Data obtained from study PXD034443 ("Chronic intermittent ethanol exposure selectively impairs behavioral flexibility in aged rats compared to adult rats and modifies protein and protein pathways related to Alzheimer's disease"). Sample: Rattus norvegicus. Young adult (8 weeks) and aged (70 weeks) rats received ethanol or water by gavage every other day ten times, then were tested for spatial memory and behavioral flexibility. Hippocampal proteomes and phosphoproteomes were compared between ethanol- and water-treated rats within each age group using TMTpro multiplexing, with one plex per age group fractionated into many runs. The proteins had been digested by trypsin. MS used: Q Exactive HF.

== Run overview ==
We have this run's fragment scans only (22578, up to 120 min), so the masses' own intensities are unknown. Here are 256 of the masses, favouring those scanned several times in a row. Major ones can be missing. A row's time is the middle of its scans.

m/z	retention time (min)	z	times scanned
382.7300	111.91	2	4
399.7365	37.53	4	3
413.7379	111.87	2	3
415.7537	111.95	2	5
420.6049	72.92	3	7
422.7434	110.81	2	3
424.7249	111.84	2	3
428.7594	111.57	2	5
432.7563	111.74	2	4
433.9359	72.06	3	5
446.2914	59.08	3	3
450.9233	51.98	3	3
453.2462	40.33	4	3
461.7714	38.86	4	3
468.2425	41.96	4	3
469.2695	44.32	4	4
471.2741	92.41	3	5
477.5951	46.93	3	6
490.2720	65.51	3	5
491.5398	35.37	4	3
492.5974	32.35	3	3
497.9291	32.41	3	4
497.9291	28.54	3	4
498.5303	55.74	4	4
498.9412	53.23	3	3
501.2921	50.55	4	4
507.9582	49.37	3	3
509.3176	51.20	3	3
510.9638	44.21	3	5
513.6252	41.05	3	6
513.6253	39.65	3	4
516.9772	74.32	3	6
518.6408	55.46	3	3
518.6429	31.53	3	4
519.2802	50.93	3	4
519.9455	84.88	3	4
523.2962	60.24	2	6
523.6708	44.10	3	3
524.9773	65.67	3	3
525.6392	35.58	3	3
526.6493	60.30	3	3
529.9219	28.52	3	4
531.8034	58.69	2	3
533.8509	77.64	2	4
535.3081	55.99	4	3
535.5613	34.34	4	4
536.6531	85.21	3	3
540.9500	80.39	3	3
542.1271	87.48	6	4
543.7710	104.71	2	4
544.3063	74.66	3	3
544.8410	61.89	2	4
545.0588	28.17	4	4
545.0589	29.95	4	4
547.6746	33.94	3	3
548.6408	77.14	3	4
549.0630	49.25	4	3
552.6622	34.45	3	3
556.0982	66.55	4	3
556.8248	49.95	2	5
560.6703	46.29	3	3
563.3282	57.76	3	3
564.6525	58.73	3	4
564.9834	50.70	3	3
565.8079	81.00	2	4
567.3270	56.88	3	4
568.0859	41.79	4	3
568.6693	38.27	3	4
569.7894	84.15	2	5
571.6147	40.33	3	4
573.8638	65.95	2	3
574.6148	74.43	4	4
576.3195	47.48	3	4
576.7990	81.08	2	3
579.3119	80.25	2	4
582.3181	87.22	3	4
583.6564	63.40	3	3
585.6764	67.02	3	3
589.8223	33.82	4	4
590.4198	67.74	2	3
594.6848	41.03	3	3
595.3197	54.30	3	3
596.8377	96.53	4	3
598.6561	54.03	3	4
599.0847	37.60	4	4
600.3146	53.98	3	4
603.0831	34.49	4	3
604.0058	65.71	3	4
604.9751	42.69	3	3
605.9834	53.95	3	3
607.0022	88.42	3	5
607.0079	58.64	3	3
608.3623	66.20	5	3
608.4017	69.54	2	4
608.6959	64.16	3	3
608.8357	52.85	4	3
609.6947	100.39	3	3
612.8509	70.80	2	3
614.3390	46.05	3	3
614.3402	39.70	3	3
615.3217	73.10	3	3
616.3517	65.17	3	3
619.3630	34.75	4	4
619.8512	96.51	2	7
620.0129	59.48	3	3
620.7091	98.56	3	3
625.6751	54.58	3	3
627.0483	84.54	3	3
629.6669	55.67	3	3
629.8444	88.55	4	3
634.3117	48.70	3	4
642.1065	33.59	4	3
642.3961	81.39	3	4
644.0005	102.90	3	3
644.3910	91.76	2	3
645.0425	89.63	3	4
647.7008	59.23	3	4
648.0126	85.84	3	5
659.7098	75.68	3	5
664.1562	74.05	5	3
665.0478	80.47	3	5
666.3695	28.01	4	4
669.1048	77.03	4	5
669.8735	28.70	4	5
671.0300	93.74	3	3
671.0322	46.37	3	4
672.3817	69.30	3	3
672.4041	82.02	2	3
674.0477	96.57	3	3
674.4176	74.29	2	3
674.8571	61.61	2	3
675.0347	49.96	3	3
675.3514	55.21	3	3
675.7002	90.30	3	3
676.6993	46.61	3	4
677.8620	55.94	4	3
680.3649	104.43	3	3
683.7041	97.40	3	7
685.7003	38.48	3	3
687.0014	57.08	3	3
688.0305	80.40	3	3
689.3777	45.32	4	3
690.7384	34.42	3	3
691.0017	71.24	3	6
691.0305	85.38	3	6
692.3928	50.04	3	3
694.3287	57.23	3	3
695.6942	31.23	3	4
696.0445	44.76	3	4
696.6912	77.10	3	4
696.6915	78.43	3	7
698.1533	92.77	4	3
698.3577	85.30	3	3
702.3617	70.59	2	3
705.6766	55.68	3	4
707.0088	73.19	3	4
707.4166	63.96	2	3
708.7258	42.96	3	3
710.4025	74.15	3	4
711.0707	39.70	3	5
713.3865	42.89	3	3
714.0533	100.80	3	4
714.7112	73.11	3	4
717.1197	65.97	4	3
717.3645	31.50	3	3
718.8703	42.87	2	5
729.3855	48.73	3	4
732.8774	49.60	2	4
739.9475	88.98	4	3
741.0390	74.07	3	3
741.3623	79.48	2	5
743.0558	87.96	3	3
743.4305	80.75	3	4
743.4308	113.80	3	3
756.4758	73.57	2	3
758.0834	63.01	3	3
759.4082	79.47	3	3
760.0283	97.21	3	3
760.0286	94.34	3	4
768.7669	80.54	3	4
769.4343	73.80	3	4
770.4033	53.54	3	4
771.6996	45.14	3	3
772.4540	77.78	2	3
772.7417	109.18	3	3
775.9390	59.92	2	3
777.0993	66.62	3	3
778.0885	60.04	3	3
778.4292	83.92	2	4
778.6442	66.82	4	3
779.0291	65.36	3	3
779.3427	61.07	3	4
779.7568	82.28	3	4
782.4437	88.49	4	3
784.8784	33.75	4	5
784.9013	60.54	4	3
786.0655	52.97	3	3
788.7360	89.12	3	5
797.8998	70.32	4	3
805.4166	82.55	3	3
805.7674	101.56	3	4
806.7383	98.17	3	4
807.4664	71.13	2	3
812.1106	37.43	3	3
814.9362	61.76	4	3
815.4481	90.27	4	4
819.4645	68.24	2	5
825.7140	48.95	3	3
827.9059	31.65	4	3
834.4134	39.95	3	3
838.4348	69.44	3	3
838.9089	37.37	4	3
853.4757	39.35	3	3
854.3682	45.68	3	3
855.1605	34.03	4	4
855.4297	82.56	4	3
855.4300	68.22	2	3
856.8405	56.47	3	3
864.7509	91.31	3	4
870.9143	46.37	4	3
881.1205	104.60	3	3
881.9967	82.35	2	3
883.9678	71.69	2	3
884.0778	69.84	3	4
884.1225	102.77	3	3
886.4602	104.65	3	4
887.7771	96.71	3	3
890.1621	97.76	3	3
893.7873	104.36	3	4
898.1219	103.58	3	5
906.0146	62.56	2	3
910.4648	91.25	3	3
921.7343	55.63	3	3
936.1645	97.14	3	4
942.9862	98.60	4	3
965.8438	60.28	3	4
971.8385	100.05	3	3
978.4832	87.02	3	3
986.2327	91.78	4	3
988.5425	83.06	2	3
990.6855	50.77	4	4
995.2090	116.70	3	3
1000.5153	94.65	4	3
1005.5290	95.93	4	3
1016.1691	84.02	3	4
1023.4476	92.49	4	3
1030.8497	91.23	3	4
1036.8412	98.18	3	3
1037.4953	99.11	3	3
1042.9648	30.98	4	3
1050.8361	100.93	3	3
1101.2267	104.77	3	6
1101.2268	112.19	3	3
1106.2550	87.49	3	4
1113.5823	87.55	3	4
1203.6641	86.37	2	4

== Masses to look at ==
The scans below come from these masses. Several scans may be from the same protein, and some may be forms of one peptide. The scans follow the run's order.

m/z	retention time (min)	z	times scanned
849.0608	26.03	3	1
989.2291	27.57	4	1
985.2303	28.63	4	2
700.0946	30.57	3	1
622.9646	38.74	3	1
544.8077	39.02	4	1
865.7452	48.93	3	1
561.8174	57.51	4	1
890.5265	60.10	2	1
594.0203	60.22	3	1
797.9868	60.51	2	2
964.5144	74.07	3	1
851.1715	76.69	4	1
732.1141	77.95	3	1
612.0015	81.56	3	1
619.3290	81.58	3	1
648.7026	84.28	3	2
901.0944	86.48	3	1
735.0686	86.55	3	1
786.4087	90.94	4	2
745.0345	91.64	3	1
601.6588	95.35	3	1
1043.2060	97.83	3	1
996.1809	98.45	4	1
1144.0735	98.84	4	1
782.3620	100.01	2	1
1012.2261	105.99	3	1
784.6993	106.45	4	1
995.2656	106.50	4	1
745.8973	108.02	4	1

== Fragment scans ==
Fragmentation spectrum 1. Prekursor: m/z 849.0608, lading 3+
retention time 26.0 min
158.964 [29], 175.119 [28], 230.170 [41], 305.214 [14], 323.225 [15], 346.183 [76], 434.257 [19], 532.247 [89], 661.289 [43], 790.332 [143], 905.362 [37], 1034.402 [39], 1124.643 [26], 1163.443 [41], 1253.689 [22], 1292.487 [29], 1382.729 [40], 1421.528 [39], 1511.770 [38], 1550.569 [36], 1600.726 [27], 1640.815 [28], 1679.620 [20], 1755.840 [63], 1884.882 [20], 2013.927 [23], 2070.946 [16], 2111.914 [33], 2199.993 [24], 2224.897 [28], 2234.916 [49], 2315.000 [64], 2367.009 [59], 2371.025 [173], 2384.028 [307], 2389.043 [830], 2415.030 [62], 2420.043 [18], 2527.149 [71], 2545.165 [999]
Suggested sequence: [TMTpro]-EK[TMTpro]EEEEEEDEEGEGNR
Match probability: 99%
Protein: Periodic tryptophan protein 2 homolog (Pwp2, D3ZV54)
Fragment matches: y1 (175.119) | tag ion (305.214) | y3 (346.183) | b1 (434.257) | y5 (532.247) | y6 (661.289) | y7 (790.332) | y8 (905.362) | y9 (1034.402) | b4 (1124.643) | y10 (1163.443) | b5 (1253.689) | y11 (1292.487) | b6 (1382.729) | y12 (1421.528) | b7 (1511.770) | y13 (1550.569) | b8 (1640.815) | y14 (1679.620) | b9 (1755.840) | b10 (1884.882) | b11 (2013.927) | b12 (2070.946) | y15 (2111.914) | b13 (2199.993) | prec (2545.165)

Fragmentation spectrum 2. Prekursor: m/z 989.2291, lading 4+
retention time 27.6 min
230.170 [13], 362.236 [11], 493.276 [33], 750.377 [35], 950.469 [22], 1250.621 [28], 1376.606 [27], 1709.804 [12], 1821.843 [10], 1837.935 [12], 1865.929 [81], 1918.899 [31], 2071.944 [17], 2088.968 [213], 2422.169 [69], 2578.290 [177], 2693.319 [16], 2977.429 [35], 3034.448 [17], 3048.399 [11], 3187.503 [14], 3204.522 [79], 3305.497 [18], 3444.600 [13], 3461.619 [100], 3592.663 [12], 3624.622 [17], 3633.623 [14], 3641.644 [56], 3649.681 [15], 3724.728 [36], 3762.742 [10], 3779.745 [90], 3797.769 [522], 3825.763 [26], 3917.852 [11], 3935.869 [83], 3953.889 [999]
Suggested sequence: [TMTpro]-GMP[Oxidation]GSP[Oxidation]GGP[Oxidation]GNDGK[TMTpro]P[Oxidation]GPP[Oxidation]GSQGESGRP[Oxidation]GPP[Oxidation]GPSGPR
Match probability: 40%
Competing matches: something unlisted (60%)
Protein: Collagen alpha-1(III) chain (Col3a1, P13941), if the peptide is right
Fragment matches: b1 (362.236) | b2 (493.276) | b5 (750.377) | y10 (950.469) | y13 (1250.621) | b12 (1376.606) | y19 (1821.843) | a14 (1837.935) | b14 (1865.929) | y20 (1918.899) | y22-NH3 (2071.944) | y22 (2088.968) | y24 (2578.290) | y25 (2693.319) | y28 (2977.429) | y29 (3034.448) | y31-NH3 (3187.503) | y31 (3204.522) | y34-NH3 (3444.600) | y34 (3461.619) | y35 (3592.663) | b35-NH3 (3762.742) | prec (3953.889)

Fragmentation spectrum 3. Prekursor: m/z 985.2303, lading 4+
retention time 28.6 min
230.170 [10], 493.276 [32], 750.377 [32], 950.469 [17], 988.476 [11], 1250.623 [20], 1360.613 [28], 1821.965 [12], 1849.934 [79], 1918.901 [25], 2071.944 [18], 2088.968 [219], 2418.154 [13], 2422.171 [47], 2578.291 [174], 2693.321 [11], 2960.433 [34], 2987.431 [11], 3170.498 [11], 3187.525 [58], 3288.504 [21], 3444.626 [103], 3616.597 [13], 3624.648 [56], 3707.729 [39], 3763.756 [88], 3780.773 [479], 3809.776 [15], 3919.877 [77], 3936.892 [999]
Suggested sequence: [TMTpro]-GMP[Oxidation]GSPGGP[Oxidation]GNDGK[TMTpro]P[Oxidation]GPP[Oxidation]GSQGESGRP[Oxidation]GPP[Oxidation]GPSGPR
Match probability: 15%
Competing matches: [TMTpro]-GMP[Oxidation]GSP[Oxidation]GGPGNDGK[TMTpro]P[Oxidation]GPP[Oxidation]GSQGESGRP[Oxidation]GPP[Oxidation]GPSGPR (15%); something unlisted (70%)
The doubt is over which residue is modified.
Protein: Collagen alpha-1(III) chain (Col3a1, P13941), if the peptide is right
Fragment matches for the leading candidate: b2 (493.276) | b5 (750.377) | y10 (950.469) | y13 (1250.623) | b12 (1360.613) | b14 (1849.934) | y20 (1918.901) | y22-NH3 (2071.944) | y22 (2088.968) | y24 (2578.291) | y25 (2693.321) | y31-H2O (3170.498) | b35 (3763.756)

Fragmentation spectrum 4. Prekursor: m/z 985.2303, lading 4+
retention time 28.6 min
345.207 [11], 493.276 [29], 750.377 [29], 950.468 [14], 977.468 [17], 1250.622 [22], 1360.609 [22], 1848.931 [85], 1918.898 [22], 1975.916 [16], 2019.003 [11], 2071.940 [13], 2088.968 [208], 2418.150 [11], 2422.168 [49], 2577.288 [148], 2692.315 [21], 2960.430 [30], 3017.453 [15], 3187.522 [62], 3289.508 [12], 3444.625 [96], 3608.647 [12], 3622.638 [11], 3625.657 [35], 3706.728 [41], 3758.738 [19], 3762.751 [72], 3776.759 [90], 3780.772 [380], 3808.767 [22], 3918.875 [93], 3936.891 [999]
Suggested sequence: [TMTpro]-GMP[Oxidation]GSP[Oxidation]GGPGNDGK[TMTpro]P[Oxidation]GPP[Oxidation]GSQGESGRP[Oxidation]GP[Oxidation]PGPSGPR
Match probability: 30%
Competing matches: [TMTpro]-GM[Oxidation]PGSP[Oxidation]GGPGNDGK[TMTpro]P[Oxidation]GPP[Oxidation]GSQGESGRP[Oxidation]GPP[Oxidation]GPSGPR (5%); something unlisted (65%)
The doubt is over which residue is modified.
Protein: Collagen alpha-1(III) chain (Col3a1, P13941), if the peptide is right
Fragment matches for the leading candidate: b2 (493.276) | b5 (750.377) | y10 (950.468) | b8 (977.468) | y13 (1250.622) | b12 (1360.609) | y20 (1918.898) | y21 (1975.916) | y22-NH3 (2071.940) | y22 (2088.968)

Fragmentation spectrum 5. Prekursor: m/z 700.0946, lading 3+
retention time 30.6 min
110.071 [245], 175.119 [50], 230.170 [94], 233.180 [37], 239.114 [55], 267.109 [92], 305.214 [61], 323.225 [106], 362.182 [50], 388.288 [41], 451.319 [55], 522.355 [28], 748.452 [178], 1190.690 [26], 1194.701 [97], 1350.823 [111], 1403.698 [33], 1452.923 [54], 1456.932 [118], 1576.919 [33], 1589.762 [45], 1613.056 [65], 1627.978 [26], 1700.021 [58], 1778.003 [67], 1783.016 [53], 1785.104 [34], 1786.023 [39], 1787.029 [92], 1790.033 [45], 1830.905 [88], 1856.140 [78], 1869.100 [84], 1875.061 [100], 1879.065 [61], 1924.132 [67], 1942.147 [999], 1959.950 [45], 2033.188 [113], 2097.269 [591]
Suggested sequence: LEAGDK[TMTpro]K[TMTpro]PEAK[TMTpro]
Match probability: 80%
Competing matches: something unlisted (20%)
Protein: NADH dehydrogenase [ubiquinone] iron-sulfur protein 3, mitochondrial (Ndufs3, D3ZG43), if the peptide is right
Fragment matches: tag ion (305.214) | y1 (451.319) | y2 (522.355) | y4 (748.452) | b7 (1350.823) | b9 (1576.919) | y6 (1613.056) | y8 (1785.104) | y9 (1856.140)

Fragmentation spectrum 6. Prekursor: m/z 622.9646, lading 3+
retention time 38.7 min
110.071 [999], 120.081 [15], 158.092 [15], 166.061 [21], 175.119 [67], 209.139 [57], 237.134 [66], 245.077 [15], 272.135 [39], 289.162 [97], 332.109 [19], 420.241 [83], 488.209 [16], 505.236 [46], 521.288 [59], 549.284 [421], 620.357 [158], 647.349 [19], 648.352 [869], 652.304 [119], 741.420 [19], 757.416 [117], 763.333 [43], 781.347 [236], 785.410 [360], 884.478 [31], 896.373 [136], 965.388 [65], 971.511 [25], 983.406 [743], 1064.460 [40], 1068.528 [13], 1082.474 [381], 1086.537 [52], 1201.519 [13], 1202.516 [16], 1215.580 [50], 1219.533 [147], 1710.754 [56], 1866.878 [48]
Suggested sequence: [TMTpro]-DEVHVSDEFSENR
Match probability: 99%
Protein: Reticulon-4 (Rtn4, Q9JK11)
Fragment matches: immonium H (110.071) | immonium F (120.081) | y1-NH3 (158.092) | y1 (175.119) | int. VH-CO (209.139) | int. VH (237.134) | int. DE (245.077) | y2-NH3 (272.135) | y2 (289.162) | int. SDE (332.109) | b1 (420.241) | y4-NH3 (488.209) | y4 (505.236) | a2 (521.288) | b2 (549.284) | a3 (620.357) | b3 (648.352) | y5 (652.304) | a4 (757.416) | y6-H2O (763.333) | y6 (781.347) | b4 (785.410) | b5 (884.478) | y7 (896.373) | y8-H2O (965.388) | b6 (971.511) | y8 (983.406) | y9-H2O (1064.460) | b7-H2O (1068.528) | y9 (1082.474) | b7 (1086.537) | y10-H2O (1201.519) | y10-NH3 (1202.516) | b8 (1215.580) | y10 (1219.533) | prec (1866.878)

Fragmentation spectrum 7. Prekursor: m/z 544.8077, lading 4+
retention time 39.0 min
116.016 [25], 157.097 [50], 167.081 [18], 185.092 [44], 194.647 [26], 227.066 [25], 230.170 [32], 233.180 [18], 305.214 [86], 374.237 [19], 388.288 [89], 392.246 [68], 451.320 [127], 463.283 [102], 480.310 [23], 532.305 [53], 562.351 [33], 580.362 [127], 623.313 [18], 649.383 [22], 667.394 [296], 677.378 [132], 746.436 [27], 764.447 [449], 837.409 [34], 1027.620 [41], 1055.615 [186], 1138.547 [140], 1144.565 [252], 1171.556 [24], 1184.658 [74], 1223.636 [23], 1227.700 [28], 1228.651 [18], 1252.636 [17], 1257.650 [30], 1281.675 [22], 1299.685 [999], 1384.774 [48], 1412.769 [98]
Suggested sequence: [TMTpro]-SAC[Carbamidomethyl]K[TMTpro]EDIPSEK[TMTpro]
Match probability: 99%
Protein: Astrocytic phosphoprotein PEA-15 (Pea15, Q5U318)
Fragment matches: int. PS-CO (157.097) | int. PS-H2O (167.081) | int. PS (185.092) | tag ion (305.214) | b1 (392.246) | y1 (451.320) | b2 (463.283) | y2-H2O (562.351) | y2 (580.362) | b3 (623.313) | y3-H2O (649.383) | y3 (667.394) | int. K[TMTpro]ED (677.378) | y4-H2O (746.436) | y4 (764.447) | int. C[Carbamidomethyl]K[TMTpro]ED (837.409) | a4 (1027.620) | b4 (1055.615) | b5 (1184.658) | b6-H2O (1281.675) | b6 (1299.685) | a7 (1384.774) | b7 (1412.769)

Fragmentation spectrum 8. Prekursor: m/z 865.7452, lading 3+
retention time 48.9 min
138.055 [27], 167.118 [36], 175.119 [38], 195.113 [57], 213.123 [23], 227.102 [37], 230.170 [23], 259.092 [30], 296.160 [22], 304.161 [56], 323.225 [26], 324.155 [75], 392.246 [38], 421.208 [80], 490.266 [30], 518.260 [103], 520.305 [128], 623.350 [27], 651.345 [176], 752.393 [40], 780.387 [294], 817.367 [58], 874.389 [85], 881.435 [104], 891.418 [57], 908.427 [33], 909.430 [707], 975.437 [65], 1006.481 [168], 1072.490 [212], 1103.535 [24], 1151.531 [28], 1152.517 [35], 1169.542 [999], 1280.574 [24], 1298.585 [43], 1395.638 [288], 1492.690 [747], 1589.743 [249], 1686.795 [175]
Suggested sequence: [TMTpro]-SQMEEPPPPEPPTGPSEAEER
Match probability: 99%
Protein: Golgin subfamily A member 2 (Golga2, Q62839)
Fragment matches: int. PP-CO (167.118) | y1 (175.119) | int. PP (195.113) | int. EP (227.102) | int. EE (259.092) | int. PPT (296.160) | y2 (304.161) | int. EPP (324.155) | b1 (392.246) | int. EPPP (421.208) | int. PPPPE (518.260) | b2 (520.305) | a3 (623.350) | b3 (651.345) | a4 (752.393) | b4 (780.387) | y7 (817.367) | y8 (874.389) | a5 (881.435) | b5-H2O (891.418) | y17^2 (908.427) | b5 (909.430) | y9 (975.437) | b6 (1006.481) | y10 (1072.490) | b7 (1103.535) | y11-H2O (1151.531) | y11-NH3 (1152.517) | y11 (1169.542) | y12-H2O (1280.574) | y12 (1298.585) | y13 (1395.638) | y14 (1492.690) | y15 (1589.743) | y16 (1686.795)

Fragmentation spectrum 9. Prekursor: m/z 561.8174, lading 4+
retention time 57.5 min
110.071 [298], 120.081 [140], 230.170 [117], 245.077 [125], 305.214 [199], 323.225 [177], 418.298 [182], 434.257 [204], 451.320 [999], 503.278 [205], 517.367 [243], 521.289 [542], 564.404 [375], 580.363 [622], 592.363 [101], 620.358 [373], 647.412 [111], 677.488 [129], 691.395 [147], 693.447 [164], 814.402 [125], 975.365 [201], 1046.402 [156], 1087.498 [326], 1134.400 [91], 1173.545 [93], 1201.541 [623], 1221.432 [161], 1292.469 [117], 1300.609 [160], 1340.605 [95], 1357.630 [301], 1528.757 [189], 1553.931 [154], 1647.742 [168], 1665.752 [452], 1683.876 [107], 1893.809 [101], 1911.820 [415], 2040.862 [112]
Suggested sequence: [TMTpro]-HNEETGDNVGPLIIK[TMTpro]
Match probability: 99%
Protein: CDGSH iron-sulfur domain-containing protein 1 (Cisd1, B0K020)
Fragment matches: immonium H (110.071) | tag ion (305.214) | y1 (451.320) | y2 (564.404) | y3 (677.488) | b4 (814.402) | b7 (1087.498) | a8 (1173.545) | b8 (1201.541) | b9 (1300.609) | b10-NH3 (1340.605) | b10 (1357.630)

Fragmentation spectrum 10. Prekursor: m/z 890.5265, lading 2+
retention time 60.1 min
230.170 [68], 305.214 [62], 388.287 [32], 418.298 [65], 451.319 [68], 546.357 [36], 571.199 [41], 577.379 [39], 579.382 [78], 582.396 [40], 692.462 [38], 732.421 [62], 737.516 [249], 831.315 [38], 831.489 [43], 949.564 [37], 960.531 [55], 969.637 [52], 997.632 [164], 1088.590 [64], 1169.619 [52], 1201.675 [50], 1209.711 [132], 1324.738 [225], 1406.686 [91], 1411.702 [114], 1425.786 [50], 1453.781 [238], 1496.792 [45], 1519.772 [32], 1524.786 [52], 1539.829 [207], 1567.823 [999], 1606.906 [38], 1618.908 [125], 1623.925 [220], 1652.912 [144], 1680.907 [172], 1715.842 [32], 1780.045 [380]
Suggested sequence: [TMTpro]-LQGEVEQLQK[TMTpro]
Match probability: 90%
Protein: Golgin subfamily A member 2 (Golga2, Q62839)
Fragment matches: tag ion (305.214) | b1 (418.298) | y1 (451.319) | b2 (546.357) | y2 (579.382) | y3 (692.462) | b4 (732.421) | b5 (831.489) | y5 (949.564) | b6 (960.531) | b7 (1088.590) | b8 (1201.675) | prec (1780.045)

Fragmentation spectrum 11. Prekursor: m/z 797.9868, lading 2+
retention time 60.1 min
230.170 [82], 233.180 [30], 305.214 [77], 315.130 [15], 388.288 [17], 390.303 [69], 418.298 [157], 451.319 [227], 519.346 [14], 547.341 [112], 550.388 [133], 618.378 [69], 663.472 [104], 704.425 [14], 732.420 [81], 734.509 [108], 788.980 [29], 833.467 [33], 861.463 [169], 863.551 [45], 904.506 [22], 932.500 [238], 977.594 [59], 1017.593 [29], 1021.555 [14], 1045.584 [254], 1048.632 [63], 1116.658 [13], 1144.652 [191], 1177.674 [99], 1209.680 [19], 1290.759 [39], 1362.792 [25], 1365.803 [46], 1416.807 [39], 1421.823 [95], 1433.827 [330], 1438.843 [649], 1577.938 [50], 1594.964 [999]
Suggested sequence: [TMTpro]-IEANEALVK[TMTpro]
Match probability: 99%
Protein: ATP synthase F(1) complex subunit delta, mitochondrial (Atp5f1d, P35434)
Fragment matches: tag ion (305.214) | int. EAN (315.130) | a1 (390.303) | b1 (418.298) | y1 (451.319) | a2 (519.346) | b2 (547.341) | y2 (550.388) | b3 (618.378) | y3 (663.472) | a4 (704.425) | b4 (732.420) | y4 (734.509) | prec-H2O^2 (788.980) | a5 (833.467) | b5 (861.463) | y5 (863.551) | a6 (904.506) | b6 (932.500) | y6 (977.594) | a7 (1017.593) | b7 (1045.584) | y7 (1048.632) | a8 (1116.658) | b8 (1144.652) | y8 (1177.674) | prec (1594.964)

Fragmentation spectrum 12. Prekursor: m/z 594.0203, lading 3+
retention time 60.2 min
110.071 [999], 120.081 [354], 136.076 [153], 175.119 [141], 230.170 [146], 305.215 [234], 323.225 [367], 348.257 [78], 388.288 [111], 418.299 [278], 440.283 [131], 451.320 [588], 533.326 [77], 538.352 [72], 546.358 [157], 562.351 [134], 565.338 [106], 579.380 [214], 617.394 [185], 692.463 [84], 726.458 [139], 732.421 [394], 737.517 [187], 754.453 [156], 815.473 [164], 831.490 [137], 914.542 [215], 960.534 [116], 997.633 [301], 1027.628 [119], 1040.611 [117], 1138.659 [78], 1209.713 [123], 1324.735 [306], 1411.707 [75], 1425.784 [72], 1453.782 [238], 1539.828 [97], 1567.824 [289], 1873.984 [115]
Same neutral mass as scan 10, in a different charge state and at about the same time. The peaks in common include that scan's b1, b2, b4, b5, b6, y1, y2 and y3.
Suggested sequence: [TMTpro]-LQGEVEQLQK[TMTpro]
Match probability: 99%
Protein: Golgin subfamily A member 2 (Golga2, Q62839)
Fragment matches: tag ion (305.215) | b1 (418.299) | y1 (451.320) | b2 (546.358) | y2-NH3 (562.351) | y2 (579.380) | y3 (692.463) | b4 (732.421) | b5 (831.490) | b6 (960.534)

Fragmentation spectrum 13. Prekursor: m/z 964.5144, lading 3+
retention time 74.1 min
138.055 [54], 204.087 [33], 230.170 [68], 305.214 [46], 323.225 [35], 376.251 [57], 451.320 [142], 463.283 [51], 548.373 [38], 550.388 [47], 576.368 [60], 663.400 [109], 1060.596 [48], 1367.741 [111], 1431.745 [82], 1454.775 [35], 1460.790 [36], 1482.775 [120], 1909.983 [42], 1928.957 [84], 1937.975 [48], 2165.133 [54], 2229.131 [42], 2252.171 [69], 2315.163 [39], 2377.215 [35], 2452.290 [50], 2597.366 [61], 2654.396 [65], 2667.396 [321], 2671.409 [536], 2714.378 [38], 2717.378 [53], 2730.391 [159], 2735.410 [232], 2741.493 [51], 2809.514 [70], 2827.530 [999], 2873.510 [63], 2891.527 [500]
Suggested sequence: [TMTpro]-ASISPSNVSALEPQTEM[Oxidation]GSIVK[TMTpro] and a sodium ion in place of a proton (+21.982 Da), position not fixed by the fragments
Match probability: 40%
Competing matches: something unlisted (60%)
Protein: Reticulon-4 (Rtn4, Q9JK11), if the peptide is right
Fragment matches: tag ion (305.214) | b1 (376.251) | y1 (451.320) | b2 (463.283) | a3 (548.373) | y2 (550.388) | b3 (576.368) | b4 (663.400) | b8 (1060.596) | a12 (1454.775) | b12 (1482.775) | a16 (1909.983) | b16 (1937.975) | y18-CH4SO (2165.133) | y18 (2229.131) | y19-CH4SO (2252.171) | b21-CH4SO (2377.215) | y21-CH4SO (2452.290) | prec (2891.527)

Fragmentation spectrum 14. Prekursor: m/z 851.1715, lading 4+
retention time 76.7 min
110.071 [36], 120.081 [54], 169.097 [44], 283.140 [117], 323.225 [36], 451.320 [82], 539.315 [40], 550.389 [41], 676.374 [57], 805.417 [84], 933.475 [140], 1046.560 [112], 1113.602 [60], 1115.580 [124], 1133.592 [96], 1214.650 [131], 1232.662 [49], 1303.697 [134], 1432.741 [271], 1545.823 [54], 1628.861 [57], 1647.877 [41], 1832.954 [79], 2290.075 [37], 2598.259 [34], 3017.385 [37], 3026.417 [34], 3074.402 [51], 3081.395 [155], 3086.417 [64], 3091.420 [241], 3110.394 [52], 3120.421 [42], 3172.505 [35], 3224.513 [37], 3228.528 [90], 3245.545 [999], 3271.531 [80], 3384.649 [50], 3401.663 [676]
Suggested sequence: unassigned

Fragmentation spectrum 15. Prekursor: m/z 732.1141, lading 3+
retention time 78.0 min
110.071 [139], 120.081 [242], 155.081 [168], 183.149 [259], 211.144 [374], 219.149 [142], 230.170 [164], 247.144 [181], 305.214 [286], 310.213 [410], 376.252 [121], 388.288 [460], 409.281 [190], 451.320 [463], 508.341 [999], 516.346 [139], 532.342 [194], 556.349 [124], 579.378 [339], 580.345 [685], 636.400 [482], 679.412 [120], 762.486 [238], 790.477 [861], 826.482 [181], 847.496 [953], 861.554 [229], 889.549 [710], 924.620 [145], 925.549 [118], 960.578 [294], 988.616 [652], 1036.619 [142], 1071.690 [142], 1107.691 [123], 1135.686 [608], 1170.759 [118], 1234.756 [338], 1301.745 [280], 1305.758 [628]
Suggested sequence: M[Oxidation]K[TMTpro]PLVVFVLGGPGAGK[TMTpro]
Match probability: 98%
Protein: UMP-CMP kinase (Cmpk1, Q4KM73)
Fragment matches: immonium F (120.081) | int. GP (155.081) | int. PL-CO (183.149) | int. PL (211.144) | int. VF-CO (219.149) | int. VF (247.144) | tag ion (305.214) | int. PLV (310.213) | int. PLVV (409.281) | y1 (451.320) | y2 (508.341) | b2-CH4SO (516.346) | int. PLVVF (556.349) | y3 (579.378) | b2 (580.345) | y4 (636.400) | a4 (762.486) | b4 (790.477) | y7 (847.496) | a5 (861.554) | b5 (889.549) | b6-CH4SO (924.620) | y8 (960.578) | b6 (988.616) | b7-CH4SO (1071.690) | a7 (1107.691) | b7 (1135.686) | b8-CH4SO (1170.759) | b8 (1234.756)

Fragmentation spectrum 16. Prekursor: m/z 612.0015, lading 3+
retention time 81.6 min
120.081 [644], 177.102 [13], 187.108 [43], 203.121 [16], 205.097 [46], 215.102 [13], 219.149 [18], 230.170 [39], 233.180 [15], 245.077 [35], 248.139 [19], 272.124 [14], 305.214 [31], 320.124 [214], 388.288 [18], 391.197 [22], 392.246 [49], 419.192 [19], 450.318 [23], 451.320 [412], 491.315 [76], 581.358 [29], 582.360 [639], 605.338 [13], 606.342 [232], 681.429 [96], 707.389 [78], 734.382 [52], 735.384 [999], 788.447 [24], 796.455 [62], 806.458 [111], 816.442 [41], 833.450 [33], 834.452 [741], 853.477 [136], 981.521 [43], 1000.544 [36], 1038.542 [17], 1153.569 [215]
Suggested sequence: [TMTpro]-SVDEVFGDVMK[TMTpro]
Match probability: 99%
Protein: UMP-CMP kinase (Cmpk1, Q4KM73)
Fragment matches: immonium F (120.081) | int. FG-CO (177.102) | int. VD-CO (187.108) | int. FG (205.097) | int. VD (215.102) | int. DE (245.077) | int. GDV (272.124) | tag ion (305.214) | int. FGD (320.124) | b1 (392.246) | int. VFGD (419.192) | y1 (451.320) | b2 (491.315) | y2 (582.360) | b3 (606.342) | y3 (681.429) | a4 (707.389) | b4 (735.384) | y4 (796.455) | a5 (806.458) | b5-H2O (816.442) | b5 (834.452) | y5 (853.477) | b6 (981.521) | y6 (1000.544) | b7 (1038.542) | b8 (1153.569)

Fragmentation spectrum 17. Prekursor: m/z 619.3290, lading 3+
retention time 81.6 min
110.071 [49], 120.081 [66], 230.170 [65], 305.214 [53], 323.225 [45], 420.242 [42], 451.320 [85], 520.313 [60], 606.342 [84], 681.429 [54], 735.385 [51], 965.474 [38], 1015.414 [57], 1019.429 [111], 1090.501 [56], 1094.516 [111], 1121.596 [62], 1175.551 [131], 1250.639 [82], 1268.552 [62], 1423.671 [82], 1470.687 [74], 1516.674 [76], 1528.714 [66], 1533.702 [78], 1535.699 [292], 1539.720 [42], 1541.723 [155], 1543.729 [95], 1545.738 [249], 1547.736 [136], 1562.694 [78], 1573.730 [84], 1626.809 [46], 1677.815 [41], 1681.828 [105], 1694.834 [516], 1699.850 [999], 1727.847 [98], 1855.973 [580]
Suggested sequence: [TMTpro]-SVDEVFGDVMK[TMTpro] plus a sodium ion in place of a proton (+21.982 Da), site not determined
Match probability: 40%
Competing matches: something unlisted (60%)
Protein: UMP-CMP kinase (Cmpk1, Q4KM73), if the peptide is right
Fragment matches: immonium F (120.081) | tag ion (305.214) | y1 (451.320) | b3 (606.342) | y3 (681.429) | b4 (735.385) | y7 (1121.596) | b8 (1175.551) | y8 (1250.639) | prec (1855.973)

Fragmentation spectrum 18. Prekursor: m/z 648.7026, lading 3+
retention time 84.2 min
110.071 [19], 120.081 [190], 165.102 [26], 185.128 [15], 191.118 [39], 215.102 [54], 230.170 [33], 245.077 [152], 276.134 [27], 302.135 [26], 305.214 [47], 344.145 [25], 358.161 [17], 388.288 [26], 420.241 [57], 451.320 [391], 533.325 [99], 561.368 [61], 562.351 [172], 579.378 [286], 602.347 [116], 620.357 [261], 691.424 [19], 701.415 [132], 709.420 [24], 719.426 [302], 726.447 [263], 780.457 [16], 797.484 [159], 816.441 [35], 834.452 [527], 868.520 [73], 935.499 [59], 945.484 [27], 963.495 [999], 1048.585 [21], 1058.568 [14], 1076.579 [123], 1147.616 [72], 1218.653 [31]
Suggested sequence: [TMTpro]-DLSVDELAAFQK[TMTpro]
Match probability: 99%
Protein: Large ribosomal subunit protein uL11m (Mrpl11, Q5XIE3)
Fragment matches: immonium F (120.081) | int. LA (185.128) | int. VD (215.102) | int. DE (245.077) | int. FQ (276.134) | int. SVD (302.135) | tag ion (305.214) | int. VDE (344.145) | int. DEL (358.161) | b1 (420.241) | y1 (451.320) | b2 (533.325) | y2-H2O (561.368) | y2-NH3 (562.351) | y2 (579.378) | b3-H2O (602.347) | b3 (620.357) | b4-H2O (701.415) | y3-NH3 (709.420) | b4 (719.426) | y3 (726.447) | y4-NH3 (780.457) | y4 (797.484) | b5-H2O (816.441) | b5 (834.452) | y5 (868.520) | a6 (935.499) | b6-H2O (945.484) | b6 (963.495) | a7 (1048.585) | b7-H2O (1058.568) | b7 (1076.579) | b8 (1147.616) | b9 (1218.653)

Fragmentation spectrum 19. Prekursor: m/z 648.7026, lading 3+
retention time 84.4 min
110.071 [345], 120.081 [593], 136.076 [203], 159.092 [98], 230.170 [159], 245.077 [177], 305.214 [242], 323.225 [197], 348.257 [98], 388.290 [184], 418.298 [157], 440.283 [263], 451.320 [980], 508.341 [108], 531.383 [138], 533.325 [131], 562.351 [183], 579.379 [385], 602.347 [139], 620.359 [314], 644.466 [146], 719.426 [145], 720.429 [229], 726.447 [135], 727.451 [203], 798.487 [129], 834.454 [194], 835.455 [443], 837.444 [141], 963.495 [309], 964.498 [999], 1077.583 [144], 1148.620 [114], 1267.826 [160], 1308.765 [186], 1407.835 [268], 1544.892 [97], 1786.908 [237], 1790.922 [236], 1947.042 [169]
The same precursor as scan 18 and at about the same time. The peaks in common include scan 18's b2, b3, b4, b5, b6, y1, y2 and y3.
Suggested sequence: [TMTpro]-DLSVDELAAFQK[TMTpro]
Match probability: 98%
Protein: Large ribosomal subunit protein uL11m (Mrpl11, Q5XIE3)
Fragment matches: immonium F (120.081) | tag ion (305.214) | y1 (451.320) | b2 (533.325) | y2-NH3 (562.351) | y2 (579.379) | b3-H2O (602.347) | b3 (620.359) | b4 (719.426) | y3 (726.447) | b5 (834.454) | b6 (963.495)

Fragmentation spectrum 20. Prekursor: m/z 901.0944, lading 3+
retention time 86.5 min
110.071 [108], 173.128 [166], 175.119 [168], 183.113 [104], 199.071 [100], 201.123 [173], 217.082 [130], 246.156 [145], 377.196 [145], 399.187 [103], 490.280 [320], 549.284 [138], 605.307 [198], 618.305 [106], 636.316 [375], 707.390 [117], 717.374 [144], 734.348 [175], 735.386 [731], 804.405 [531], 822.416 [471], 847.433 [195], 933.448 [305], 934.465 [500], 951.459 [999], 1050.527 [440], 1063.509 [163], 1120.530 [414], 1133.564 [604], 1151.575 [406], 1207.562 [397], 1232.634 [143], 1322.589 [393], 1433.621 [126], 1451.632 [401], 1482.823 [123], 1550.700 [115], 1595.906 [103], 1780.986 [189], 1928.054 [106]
Suggested sequence: [TMTpro]-EDSVSEVTVEDSGESLEDLMAR
Match probability: 99%
Protein: Ubiquitin-like modifier-activating enzyme 5 (Uba5, Q5M7A4)
Fragment matches: int. VT-CO (173.128) | y1 (175.119) | int. VT-H2O (183.113) | int. SE-H2O (199.071) | int. VT (201.123) | int. SE (217.082) | y2 (246.156) | y3 (377.196) | y4 (490.280) | b2 (549.284) | y5 (605.307) | b3-H2O (618.305) | b3 (636.316) | a4 (707.390) | b4-H2O (717.374) | y6 (734.348) | b4 (735.386) | b5-H2O (804.405) | b5 (822.416) | y7 (847.433) | b6-H2O (933.448) | y8 (934.465) | b6 (951.459) | b7 (1050.527) | y9 (1063.509) | y10 (1120.530) | b8-H2O (1133.564) | b8 (1151.575) | y11 (1207.562) | b9-H2O (1232.634) | y12 (1322.589) | y13-H2O (1433.621) | y13 (1451.632) | y14 (1550.700)

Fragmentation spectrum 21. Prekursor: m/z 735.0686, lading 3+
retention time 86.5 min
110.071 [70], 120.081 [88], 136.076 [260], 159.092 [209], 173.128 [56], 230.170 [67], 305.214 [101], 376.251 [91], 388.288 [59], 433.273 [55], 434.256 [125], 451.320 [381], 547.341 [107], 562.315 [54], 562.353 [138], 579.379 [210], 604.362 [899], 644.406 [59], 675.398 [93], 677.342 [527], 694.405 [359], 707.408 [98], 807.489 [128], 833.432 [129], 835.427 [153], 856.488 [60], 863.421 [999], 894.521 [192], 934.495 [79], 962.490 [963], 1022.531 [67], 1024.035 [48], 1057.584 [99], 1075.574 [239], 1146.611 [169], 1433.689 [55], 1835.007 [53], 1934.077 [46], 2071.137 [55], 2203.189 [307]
Suggested sequence: [TMTpro]-QEDWVLAYSLDQK[TMTpro]
Match probability: 99%
Protein: VPS10 domain-containing receptor SorCS3 (Sorcs3, D4A2I9)
Fragment matches: immonium Y (136.076) | immonium W (159.092) | tag ion (305.214) | b1 (433.273) | y1 (451.320) | b2 (562.315) | y2-NH3 (562.353) | y2 (579.379) | b3 (677.342) | y3 (694.405) | y4 (807.489) | a4 (835.427) | b4 (863.421) | y5 (894.521) | a5 (934.495) | b5 (962.490) | y6 (1057.584) | b6 (1075.574) | b7 (1146.611) | prec (2203.189)

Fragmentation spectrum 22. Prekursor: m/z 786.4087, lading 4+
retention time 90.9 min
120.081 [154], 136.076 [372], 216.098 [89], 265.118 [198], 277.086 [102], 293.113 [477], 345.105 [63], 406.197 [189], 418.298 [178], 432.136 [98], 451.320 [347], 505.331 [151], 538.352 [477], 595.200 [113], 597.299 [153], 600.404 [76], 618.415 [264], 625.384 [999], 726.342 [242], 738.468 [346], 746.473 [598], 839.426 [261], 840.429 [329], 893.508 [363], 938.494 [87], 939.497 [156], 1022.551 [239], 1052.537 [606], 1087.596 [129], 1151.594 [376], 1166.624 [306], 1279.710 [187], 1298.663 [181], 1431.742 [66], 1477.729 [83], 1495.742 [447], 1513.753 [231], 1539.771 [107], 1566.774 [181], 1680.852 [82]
Suggested sequence: [TMTpro]-ISLQM[Oxidation]EEFNTAIYSNDDLLSSK[TMTpro]
Match probability: 99%
Protein: Reticulon-4 (Rtn4, Q9JK11)
Fragment matches: immonium F (120.081) | immonium Y (136.076) | int. NT (216.098) | int. M[Oxidation]E (277.086) | int. NDD (345.105) | b1 (418.298) | int. SNDD (432.136) | y1 (451.320) | b2 (505.331) | y2 (538.352) | b3-H2O (600.404) | b3 (618.415) | y3 (625.384) | y4 (738.468) | b4 (746.473) | b5 (893.508) | b6 (1022.551) | b7-CH4SO (1087.596) | b7 (1151.594) | b8 (1298.663) | b10-H2O (1495.742) | b10 (1513.753) | b11-H2O (1566.774) | b12-NH3 (1680.852)

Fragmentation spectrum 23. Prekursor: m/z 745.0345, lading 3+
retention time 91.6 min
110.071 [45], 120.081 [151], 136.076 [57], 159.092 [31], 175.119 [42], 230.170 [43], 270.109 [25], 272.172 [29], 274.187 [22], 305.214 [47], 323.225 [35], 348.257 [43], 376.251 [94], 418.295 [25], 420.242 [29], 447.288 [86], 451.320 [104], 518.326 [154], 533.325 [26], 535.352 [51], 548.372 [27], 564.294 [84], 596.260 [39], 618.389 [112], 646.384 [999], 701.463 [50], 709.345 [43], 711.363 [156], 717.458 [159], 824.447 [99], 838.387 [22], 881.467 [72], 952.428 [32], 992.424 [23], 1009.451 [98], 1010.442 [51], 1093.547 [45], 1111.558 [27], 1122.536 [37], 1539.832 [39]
Suggested sequence: [TMTpro]-SGDFLGETIGNELFNC[Carbamidomethyl]R
Match probability: 99%
Protein: Ubiquitin carboxyl-terminal hydrolase 34 (Usp34, A0A8I5ZVK3)
Fragment matches: immonium F (120.081) | y1 (175.119) | tag ion (305.214) | b3 (564.294) | y4 (596.260) | y5 (709.345) | b4 (711.363) | b5 (824.447) | y6 (838.387) | b6 (881.467) | y7 (952.428) | y8-NH3 (992.424) | y8 (1009.451) | b8-H2O (1093.547) | b8 (1111.558) | y9 (1122.536)

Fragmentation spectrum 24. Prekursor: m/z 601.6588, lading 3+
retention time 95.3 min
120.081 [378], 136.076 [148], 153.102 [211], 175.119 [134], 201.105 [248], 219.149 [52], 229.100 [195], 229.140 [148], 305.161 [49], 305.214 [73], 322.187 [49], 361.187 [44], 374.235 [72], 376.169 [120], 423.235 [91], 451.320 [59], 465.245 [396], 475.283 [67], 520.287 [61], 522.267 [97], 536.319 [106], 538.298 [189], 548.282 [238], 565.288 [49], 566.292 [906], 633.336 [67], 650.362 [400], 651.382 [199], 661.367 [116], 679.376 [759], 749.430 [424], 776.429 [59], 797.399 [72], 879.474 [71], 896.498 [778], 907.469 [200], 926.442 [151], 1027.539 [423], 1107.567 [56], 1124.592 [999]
Suggested sequence: [TMTpro]-C[Carbamidomethyl]TLPMFVNLTFR
Match probability: 99%
Protein: NACHT and WD repeat domain containing 2 (Nwd2, A0A0G2JZT1)
Fragment matches: immonium F (120.081) | y1 (175.119) | int. PM-CO (201.105) | int. PM (229.100) | y2-NH3 (305.161) | tag ion (305.214) | y2 (322.187) | int. FVN (361.187) | int. PMF (376.169) | y3 (423.235) | b1 (465.245) | y4 (536.319) | a2 (538.298) | b2-H2O (548.282) | b2 (566.292) | y5-NH3 (633.336) | y5 (650.362) | a3 (651.382) | b3-H2O (661.367) | b3 (679.376) | y6 (749.430) | b4 (776.429) | y7-NH3 (879.474) | y7 (896.498) | b5 (907.469) | y8 (1027.539) | y9-NH3 (1107.567) | y9 (1124.592)

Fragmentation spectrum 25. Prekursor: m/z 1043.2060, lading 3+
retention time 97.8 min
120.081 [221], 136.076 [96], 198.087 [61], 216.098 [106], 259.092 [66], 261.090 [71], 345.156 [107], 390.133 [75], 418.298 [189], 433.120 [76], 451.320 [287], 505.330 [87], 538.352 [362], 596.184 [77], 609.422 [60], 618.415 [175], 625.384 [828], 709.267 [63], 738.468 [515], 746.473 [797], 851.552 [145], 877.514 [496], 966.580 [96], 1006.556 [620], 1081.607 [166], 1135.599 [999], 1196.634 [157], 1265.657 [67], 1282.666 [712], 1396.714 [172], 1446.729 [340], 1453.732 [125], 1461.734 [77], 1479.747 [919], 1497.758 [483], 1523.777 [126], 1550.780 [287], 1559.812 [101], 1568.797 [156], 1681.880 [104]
Against scan 22, the neutral mass is about 15.01 Da lighter. Shared peaks include that scan's b1, b2, b3, b4, y1, y2, y3 and y4.
Suggested sequence: [TMTpro]-ISLQMEEFNTAIYSN[Deamidated]DDLLSSK[TMTpro]
Match probability: 99%
Protein: Reticulon-4 (Rtn4, Q9JK11)
Fragment matches: immonium F (120.081) | immonium Y (136.076) | int. NT-H2O (198.087) | int. NT (216.098) | int. EE (259.092) | int. ME (261.090) | int. MEE (390.133) | b1 (418.298) | int. SN[Deamidated]DD (433.120) | y1 (451.320) | b2 (505.330) | y2 (538.352) | b3 (618.415) | y3 (625.384) | y4 (738.468) | b4 (746.473) | y5 (851.552) | b5 (877.514) | y6 (966.580) | b6 (1006.556) | y7 (1081.607) | b7 (1135.599) | y8 (1196.634) | b8 (1282.666) | b9 (1396.714) | y10 (1446.729) | b10-H2O (1479.747) | b10 (1497.758) | b11-H2O (1550.780) | y11 (1559.812) | b11 (1568.797) | b12 (1681.880)

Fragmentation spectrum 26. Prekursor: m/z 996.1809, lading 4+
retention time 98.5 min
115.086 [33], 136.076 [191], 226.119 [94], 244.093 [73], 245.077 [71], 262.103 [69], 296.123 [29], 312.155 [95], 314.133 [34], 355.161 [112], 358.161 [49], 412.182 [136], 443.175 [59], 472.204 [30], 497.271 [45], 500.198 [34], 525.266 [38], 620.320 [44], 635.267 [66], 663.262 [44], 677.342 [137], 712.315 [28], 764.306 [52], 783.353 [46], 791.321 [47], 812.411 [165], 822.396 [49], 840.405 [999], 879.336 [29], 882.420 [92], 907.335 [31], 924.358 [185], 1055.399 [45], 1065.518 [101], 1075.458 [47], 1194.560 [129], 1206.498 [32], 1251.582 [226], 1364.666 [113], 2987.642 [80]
Suggested sequence: [TMTpro]-GEEGYPQEGILEDMPVDPSSEAYEMPSEEGYQD
Match probability: 90%
Protein: Alpha-synuclein (Snca, P37377)
Fragment matches: immonium Y (136.076) | int. PQ (226.119) | y2-H2O (244.093) | y2-NH3 (245.077) | y2 (262.103) | int. PSE-H2O (296.123) | int. PVD (312.155) | int. PSE (314.133) | int. PQE (355.161) | int. LED (358.161) | int. PQEG (412.182) | int. PSEE (443.175) | int. PSSEA (472.204) | int. PSEEG (500.198) | int. PQEGI (525.266) | b3 (620.320) | int. PSSEAY (635.267) | int. PSEEGY (663.262) | b4 (677.342) | a5 (812.411) | b5-H2O (822.396) | b5 (840.405) | y8-NH3 (907.335) | y8 (924.358) | y9 (1055.399) | b7 (1065.518) | b8 (1194.560) | b9 (1251.582) | b10 (1364.666)

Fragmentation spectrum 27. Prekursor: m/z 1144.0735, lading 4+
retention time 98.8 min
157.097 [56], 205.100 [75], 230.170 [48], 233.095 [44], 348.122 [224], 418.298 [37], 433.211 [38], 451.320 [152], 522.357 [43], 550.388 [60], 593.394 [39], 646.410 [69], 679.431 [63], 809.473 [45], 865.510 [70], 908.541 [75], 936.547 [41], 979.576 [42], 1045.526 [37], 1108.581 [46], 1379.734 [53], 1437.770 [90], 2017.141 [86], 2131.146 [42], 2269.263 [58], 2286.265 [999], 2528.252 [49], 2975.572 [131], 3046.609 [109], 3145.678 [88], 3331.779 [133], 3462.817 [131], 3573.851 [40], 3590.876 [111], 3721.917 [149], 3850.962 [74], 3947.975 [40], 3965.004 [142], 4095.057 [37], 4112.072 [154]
Suggested sequence: TMDIFNEMQMSVVAPVREEYADFK[TMTpro]PFEQAWEVK[TMTpro]
Match probability: 90%
Protein: Reticulon-4 (Rtn4, Q9JK11)
Fragment matches: a2 (205.100) | b2 (233.095) | b3 (348.122) | y1 (451.320) | y2 (550.388) | y3 (679.431) | y4 (865.510) | y5 (936.547) | y9 (1437.770) | y11 (2017.141) | y25-H2O (3573.851) | y28-H2O (3947.975) | y29-H2O (4095.057)

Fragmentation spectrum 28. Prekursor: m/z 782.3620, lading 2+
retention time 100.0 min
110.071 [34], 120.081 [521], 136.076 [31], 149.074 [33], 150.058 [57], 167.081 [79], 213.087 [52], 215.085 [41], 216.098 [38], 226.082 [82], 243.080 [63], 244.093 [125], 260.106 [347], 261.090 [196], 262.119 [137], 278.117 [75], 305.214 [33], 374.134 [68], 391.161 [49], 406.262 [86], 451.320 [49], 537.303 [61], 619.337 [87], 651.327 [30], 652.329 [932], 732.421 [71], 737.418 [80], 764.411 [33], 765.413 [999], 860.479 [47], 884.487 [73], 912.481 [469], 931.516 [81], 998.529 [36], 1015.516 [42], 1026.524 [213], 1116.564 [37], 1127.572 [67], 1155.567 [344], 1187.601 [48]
Suggested sequence: [TMTpro]-TMDIFNEMQM
Match probability: 99%
Protein: Reticulon-4 (Rtn4, Q9JK11)
Fragment matches: immonium F (120.081) | y1 (150.058) | int. NE-CO (216.098) | int. NE-H2O (226.082) | int. NE (244.093) | y2-H2O (260.106) | y2-NH3 (261.090) | int. FN (262.119) | y2 (278.117) | tag ion (305.214) | int. FNE (391.161) | b1 (406.262) | b2 (537.303) | b3 (652.329) | a4 (737.418) | b4 (765.413) | a5 (884.487) | b5 (912.481) | a6 (998.529) | b6 (1026.524) | a7 (1127.572) | b7 (1155.567)

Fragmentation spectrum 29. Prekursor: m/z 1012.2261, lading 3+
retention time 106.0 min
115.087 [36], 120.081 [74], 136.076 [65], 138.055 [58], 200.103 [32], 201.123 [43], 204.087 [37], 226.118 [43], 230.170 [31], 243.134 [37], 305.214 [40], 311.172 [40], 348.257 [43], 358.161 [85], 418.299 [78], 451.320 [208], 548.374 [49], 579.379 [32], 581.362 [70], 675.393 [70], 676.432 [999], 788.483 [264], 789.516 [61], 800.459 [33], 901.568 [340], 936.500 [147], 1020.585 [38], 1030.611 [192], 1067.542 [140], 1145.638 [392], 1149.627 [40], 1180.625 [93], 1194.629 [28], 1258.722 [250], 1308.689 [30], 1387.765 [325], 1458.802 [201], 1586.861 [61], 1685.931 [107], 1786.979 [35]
Suggested sequence: [TMTpro]-IQEIIEDLEAQVTVEC[Carbamidomethyl]AIPQK[TMTpro]
Match probability: 99%
Protein: a variant or close relative of Vigilin (Hdlbp, Q9Z1A6)
Fragment matches: int. AQ (200.103) | int. VT (201.123) | int. PQ (226.118) | int. EI (243.134) | tag ion (305.214) | int. IED (358.161) | b1 (418.299) | y1 (451.320) | y2 (579.379) | y3 (676.432) | b4 (788.483) | y4 (789.516) | b5 (901.568) | y6 (1020.585) | b6 (1030.611) | b7 (1145.638) | y7 (1149.627) | b8 (1258.722) | b9 (1387.765) | b10 (1458.802) | b11 (1586.861) | b12 (1685.931) | b13 (1786.979)

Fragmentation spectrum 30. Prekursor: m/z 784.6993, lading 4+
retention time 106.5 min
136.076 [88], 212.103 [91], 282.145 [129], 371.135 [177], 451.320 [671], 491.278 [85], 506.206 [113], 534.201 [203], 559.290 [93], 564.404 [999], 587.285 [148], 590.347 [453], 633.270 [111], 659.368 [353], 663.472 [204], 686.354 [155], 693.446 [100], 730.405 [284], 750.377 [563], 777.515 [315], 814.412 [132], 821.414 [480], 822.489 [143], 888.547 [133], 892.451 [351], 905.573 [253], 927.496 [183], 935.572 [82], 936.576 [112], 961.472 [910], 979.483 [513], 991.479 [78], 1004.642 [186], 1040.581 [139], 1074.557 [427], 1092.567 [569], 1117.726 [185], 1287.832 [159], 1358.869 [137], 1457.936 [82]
Suggested sequence: [TMTpro]-EGVC[Carbamidomethyl]AASLPTTMGVVAGILVQNVLK[TMTpro]
Match probability: 99%
Protein: Ubiquitin-like modifier-activating enzyme 5 (Uba5, Q5M7A4)
Fragment matches: y1 (451.320) | b2 (491.278) | y2 (564.404) | int. PTTMGV (587.285) | b3 (590.347) | y3 (663.472) | b4 (750.377) | y4 (777.515) | b5 (821.414) | y5-NH3 (888.547) | b6 (892.451) | y5 (905.573) | b7-H2O (961.472) | b7 (979.483) | y6 (1004.642) | b8-H2O (1074.557) | b8 (1092.567) | y7 (1117.726) | y9 (1287.832) | y10 (1358.869) | y11 (1457.936)

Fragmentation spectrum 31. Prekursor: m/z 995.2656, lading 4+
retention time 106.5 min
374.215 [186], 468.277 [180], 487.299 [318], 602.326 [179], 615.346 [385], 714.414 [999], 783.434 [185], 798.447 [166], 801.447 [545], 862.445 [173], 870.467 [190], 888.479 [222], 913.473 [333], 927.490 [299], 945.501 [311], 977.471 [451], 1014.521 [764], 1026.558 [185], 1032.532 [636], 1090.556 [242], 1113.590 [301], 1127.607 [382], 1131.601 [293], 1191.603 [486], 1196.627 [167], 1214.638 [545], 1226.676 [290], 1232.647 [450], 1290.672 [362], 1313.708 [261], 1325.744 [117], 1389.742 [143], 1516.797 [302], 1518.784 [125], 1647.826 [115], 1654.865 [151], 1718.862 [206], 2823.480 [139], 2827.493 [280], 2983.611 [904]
Suggested sequence: [TMTpro]-YFVSSGSVTVNADSSVQLLAEEVVTLDM[Oxidation]LDLGAAR as its M+1 isotope
Match probability: 99%
Protein: ATP synthase F(1) complex subunit delta, mitochondrial (Atp5f1d, P35434)
Fragment matches: y4 (374.215) | b1 (468.277) | y5 (487.299) | y6 (602.326) | b2 (615.346) | b3 (714.414) | b4-H2O (783.434) | y8-CH4SO (798.447) | b4 (801.447) | y8 (862.445) | b5-H2O (870.467) | b5 (888.479) | y9-CH4SO (913.473) | b6-H2O (927.490) | b6 (945.501) | y9 (977.471) | b7-H2O (1014.521) | y10-CH4SO (1026.558) | b7 (1032.532) | y10 (1090.556) | b8-H2O (1113.590) | y11-CH4SO (1127.607) | b8 (1131.601) | y11 (1191.603) | b9-H2O (1214.638) | y12-CH4SO (1226.676) | b9 (1232.647) | y12 (1290.672) | b10-H2O (1313.708) | y13-CH4SO (1325.744) | y13 (1389.742) | b12 (1516.797) | y14 (1518.784) | y15 (1647.826) | y16-CH4SO (1654.865) | b14 (1718.862)

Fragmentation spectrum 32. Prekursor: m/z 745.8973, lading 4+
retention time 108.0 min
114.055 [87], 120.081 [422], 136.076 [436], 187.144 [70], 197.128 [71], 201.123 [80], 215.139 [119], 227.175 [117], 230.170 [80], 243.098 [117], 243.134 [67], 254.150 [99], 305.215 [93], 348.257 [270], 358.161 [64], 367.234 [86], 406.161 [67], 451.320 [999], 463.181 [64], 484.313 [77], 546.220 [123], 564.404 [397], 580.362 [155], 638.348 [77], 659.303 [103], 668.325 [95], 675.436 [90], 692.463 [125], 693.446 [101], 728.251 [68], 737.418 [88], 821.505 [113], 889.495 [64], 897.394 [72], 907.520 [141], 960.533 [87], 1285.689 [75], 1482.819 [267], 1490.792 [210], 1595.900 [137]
Suggested sequence: [Acetyl]-AEYGTLLQDLTNNITLEDLEQLK[TMTpro]
Match probability: 90%
Protein: Astrocytic phosphoprotein PEA-15 (Pea15, Q5U318)
Fragment matches: b1 (114.055) | immonium Y (136.076) | int. TL-CO (187.144) | int. TL-H2O (197.128) | int. TL (215.139) | int. LL (227.175) | b2 (243.098) | int. LE (243.134) | tag ion (305.215) | int. LED (358.161) | b3 (406.161) | y1 (451.320) | b4 (463.181) | b5-H2O (546.220) | y2 (564.404) | b6-H2O (659.303) | y3-NH3 (675.436) | y3 (692.463) | y4 (821.505) | prec^2 (1490.792)

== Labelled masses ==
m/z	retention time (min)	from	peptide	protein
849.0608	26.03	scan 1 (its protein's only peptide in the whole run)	[TMTpro]-EK[TMTpro]EEEEEEDEEGEGNR	Pwp2 (rests on one peptide)
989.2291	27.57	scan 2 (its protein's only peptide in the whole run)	[TMTpro]-GMP[Oxidation]GSP[Oxidation]GGP[Oxidation]GNDGK[TMTpro]P[Oxidation]GPP[Oxidation]GSQGESGRP[Oxidation]GPP[Oxidation]GPSGPR (only a guess)	Col3a1, if the peptide is right (rests on one peptide)
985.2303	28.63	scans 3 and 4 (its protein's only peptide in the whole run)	[TMTpro]-GMP[Oxidation]GSP[Oxidation]GGPGNDGK[TMTpro]P[Oxidation]GPP[Oxidation]GSQGESGRP[Oxidation]GP[Oxidation]PGPSGPR (only a guess)	Col3a1, if the peptide is right (rests on one peptide)
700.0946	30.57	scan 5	LEAGDK[TMTpro]K[TMTpro]PEAK[TMTpro] (uncertain)	Ndufs3, if the peptide is right
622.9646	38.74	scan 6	[TMTpro]-DEVHVSDEFSENR	Rtn4
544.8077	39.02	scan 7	[TMTpro]-SAC[Carbamidomethyl]K[TMTpro]EDIPSEK[TMTpro]	Pea15
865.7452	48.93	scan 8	[TMTpro]-SQMEEPPPPEPPTGPSEAEER	Golga2
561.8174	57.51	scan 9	[TMTpro]-HNEETGDNVGPLIIK[TMTpro]	Cisd1
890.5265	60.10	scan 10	[TMTpro]-LQGEVEQLQK[TMTpro]	Golga2
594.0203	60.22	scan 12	[TMTpro]-LQGEVEQLQK[TMTpro]	Golga2
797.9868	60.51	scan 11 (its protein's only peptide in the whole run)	[TMTpro]-IEANEALVK[TMTpro]	Atp5f1d (rests on one peptide)
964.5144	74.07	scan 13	[TMTpro]-ASISPSNVSALEPQTEM[Oxidation]GSIVK[TMTpro] with a sodium ion in place of a proton (+21.982 Da); the site is not settled (only a guess)	Rtn4, if the peptide is right
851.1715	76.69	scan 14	unlabelled	-
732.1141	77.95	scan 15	M[Oxidation]K[TMTpro]PLVVFVLGGPGAGK[TMTpro]	Cmpk1
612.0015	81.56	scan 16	[TMTpro]-SVDEVFGDVMK[TMTpro]	Cmpk1
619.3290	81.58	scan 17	[TMTpro]-SVDEVFGDVMK[TMTpro] plus a sodium ion in place of a proton (+21.982 Da), site not determined (only a guess)	Cmpk1, if the peptide is right
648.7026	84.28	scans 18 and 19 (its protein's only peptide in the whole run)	[TMTpro]-DLSVDELAAFQK[TMTpro]	Mrpl11 (rests on one peptide)
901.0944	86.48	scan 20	[TMTpro]-EDSVSEVTVEDSGESLEDLMAR	Uba5
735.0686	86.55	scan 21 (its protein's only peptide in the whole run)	[TMTpro]-QEDWVLAYSLDQK[TMTpro]	Sorcs3 (rests on one peptide)
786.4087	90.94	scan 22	[TMTpro]-ISLQM[Oxidation]EEFNTAIYSNDDLLSSK[TMTpro]	Rtn4
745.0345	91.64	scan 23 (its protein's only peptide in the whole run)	[TMTpro]-SGDFLGETIGNELFNC[Carbamidomethyl]R	Usp34 (rests on one peptide)
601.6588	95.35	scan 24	[TMTpro]-C[Carbamidomethyl]TLPMFVNLTFR	Nwd2
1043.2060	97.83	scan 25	[TMTpro]-ISLQMEEFNTAIYSN[Deamidated]DDLLSSK[TMTpro]	Rtn4
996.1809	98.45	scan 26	[TMTpro]-GEEGYPQEGILEDMPVDPSSEAYEMPSEEGYQD	Snca
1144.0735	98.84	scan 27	TMDIFNEMQMSVVAPVREEYADFK[TMTpro]PFEQAWEVK[TMTpro]	Rtn4
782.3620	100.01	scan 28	[TMTpro]-TMDIFNEMQM	Rtn4
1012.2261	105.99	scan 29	[TMTpro]-IQEIIEDLEAQVTVEC[Carbamidomethyl]AIPQK[TMTpro]	a variant or close relative of Hdlbp
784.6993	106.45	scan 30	[TMTpro]-EGVC[Carbamidomethyl]AASLPTTMGVVAGILVQNVLK[TMTpro]	Uba5
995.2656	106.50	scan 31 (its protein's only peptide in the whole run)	[TMTpro]-YFVSSGSVTVNADSSVQLLAEEVVTLDM[Oxidation]LDLGAAR as its M+1 isotope	Atp5f1d (rests on one peptide)
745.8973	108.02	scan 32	[Acetyl]-AEYGTLLQDLTNNITLEDLEQLK[TMTpro]	Pea15

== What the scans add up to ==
- Scans 6, 22, 25, 27 and 28: 4 peptides of Reticulon-4 (Rtn4, Q9JK11). These scans cover residues 347-379, 802-823 and 901-913 of its 1163 residues. Scan 13 may belong here too.
- Scans 7 and 32: 2 peptides of Astrocytic phosphoprotein PEA-15 (Pea15, Q5U318). These scans cover residues 2-35 of its 130 residues.
- Scans 8, 10 and 12: 2 peptides of Golgin subfamily A member 2 (Golga2, Q62839). These scans cover residues 444-474 of its 998 residues.
- Scans 11 and 31: 2 peptides of ATP synthase F(1) complex subunit delta, mitochondrial (Atp5f1d, P35434). These scans cover residues 97-131 and 157-165 of its 168 residues.
- Scans 15 and 16: 2 peptides of UMP-CMP kinase (Cmpk1, Q4KM73). These scans cover residues 1-16 and 180-190 of its 196 residues. Scan 17 may belong here too.
- Scans 20 and 30: 2 peptides of Ubiquitin-like modifier-activating enzyme 5 (Uba5, Q5M7A4). These scans cover residues 245-269 and 378-399 of its 403 residues.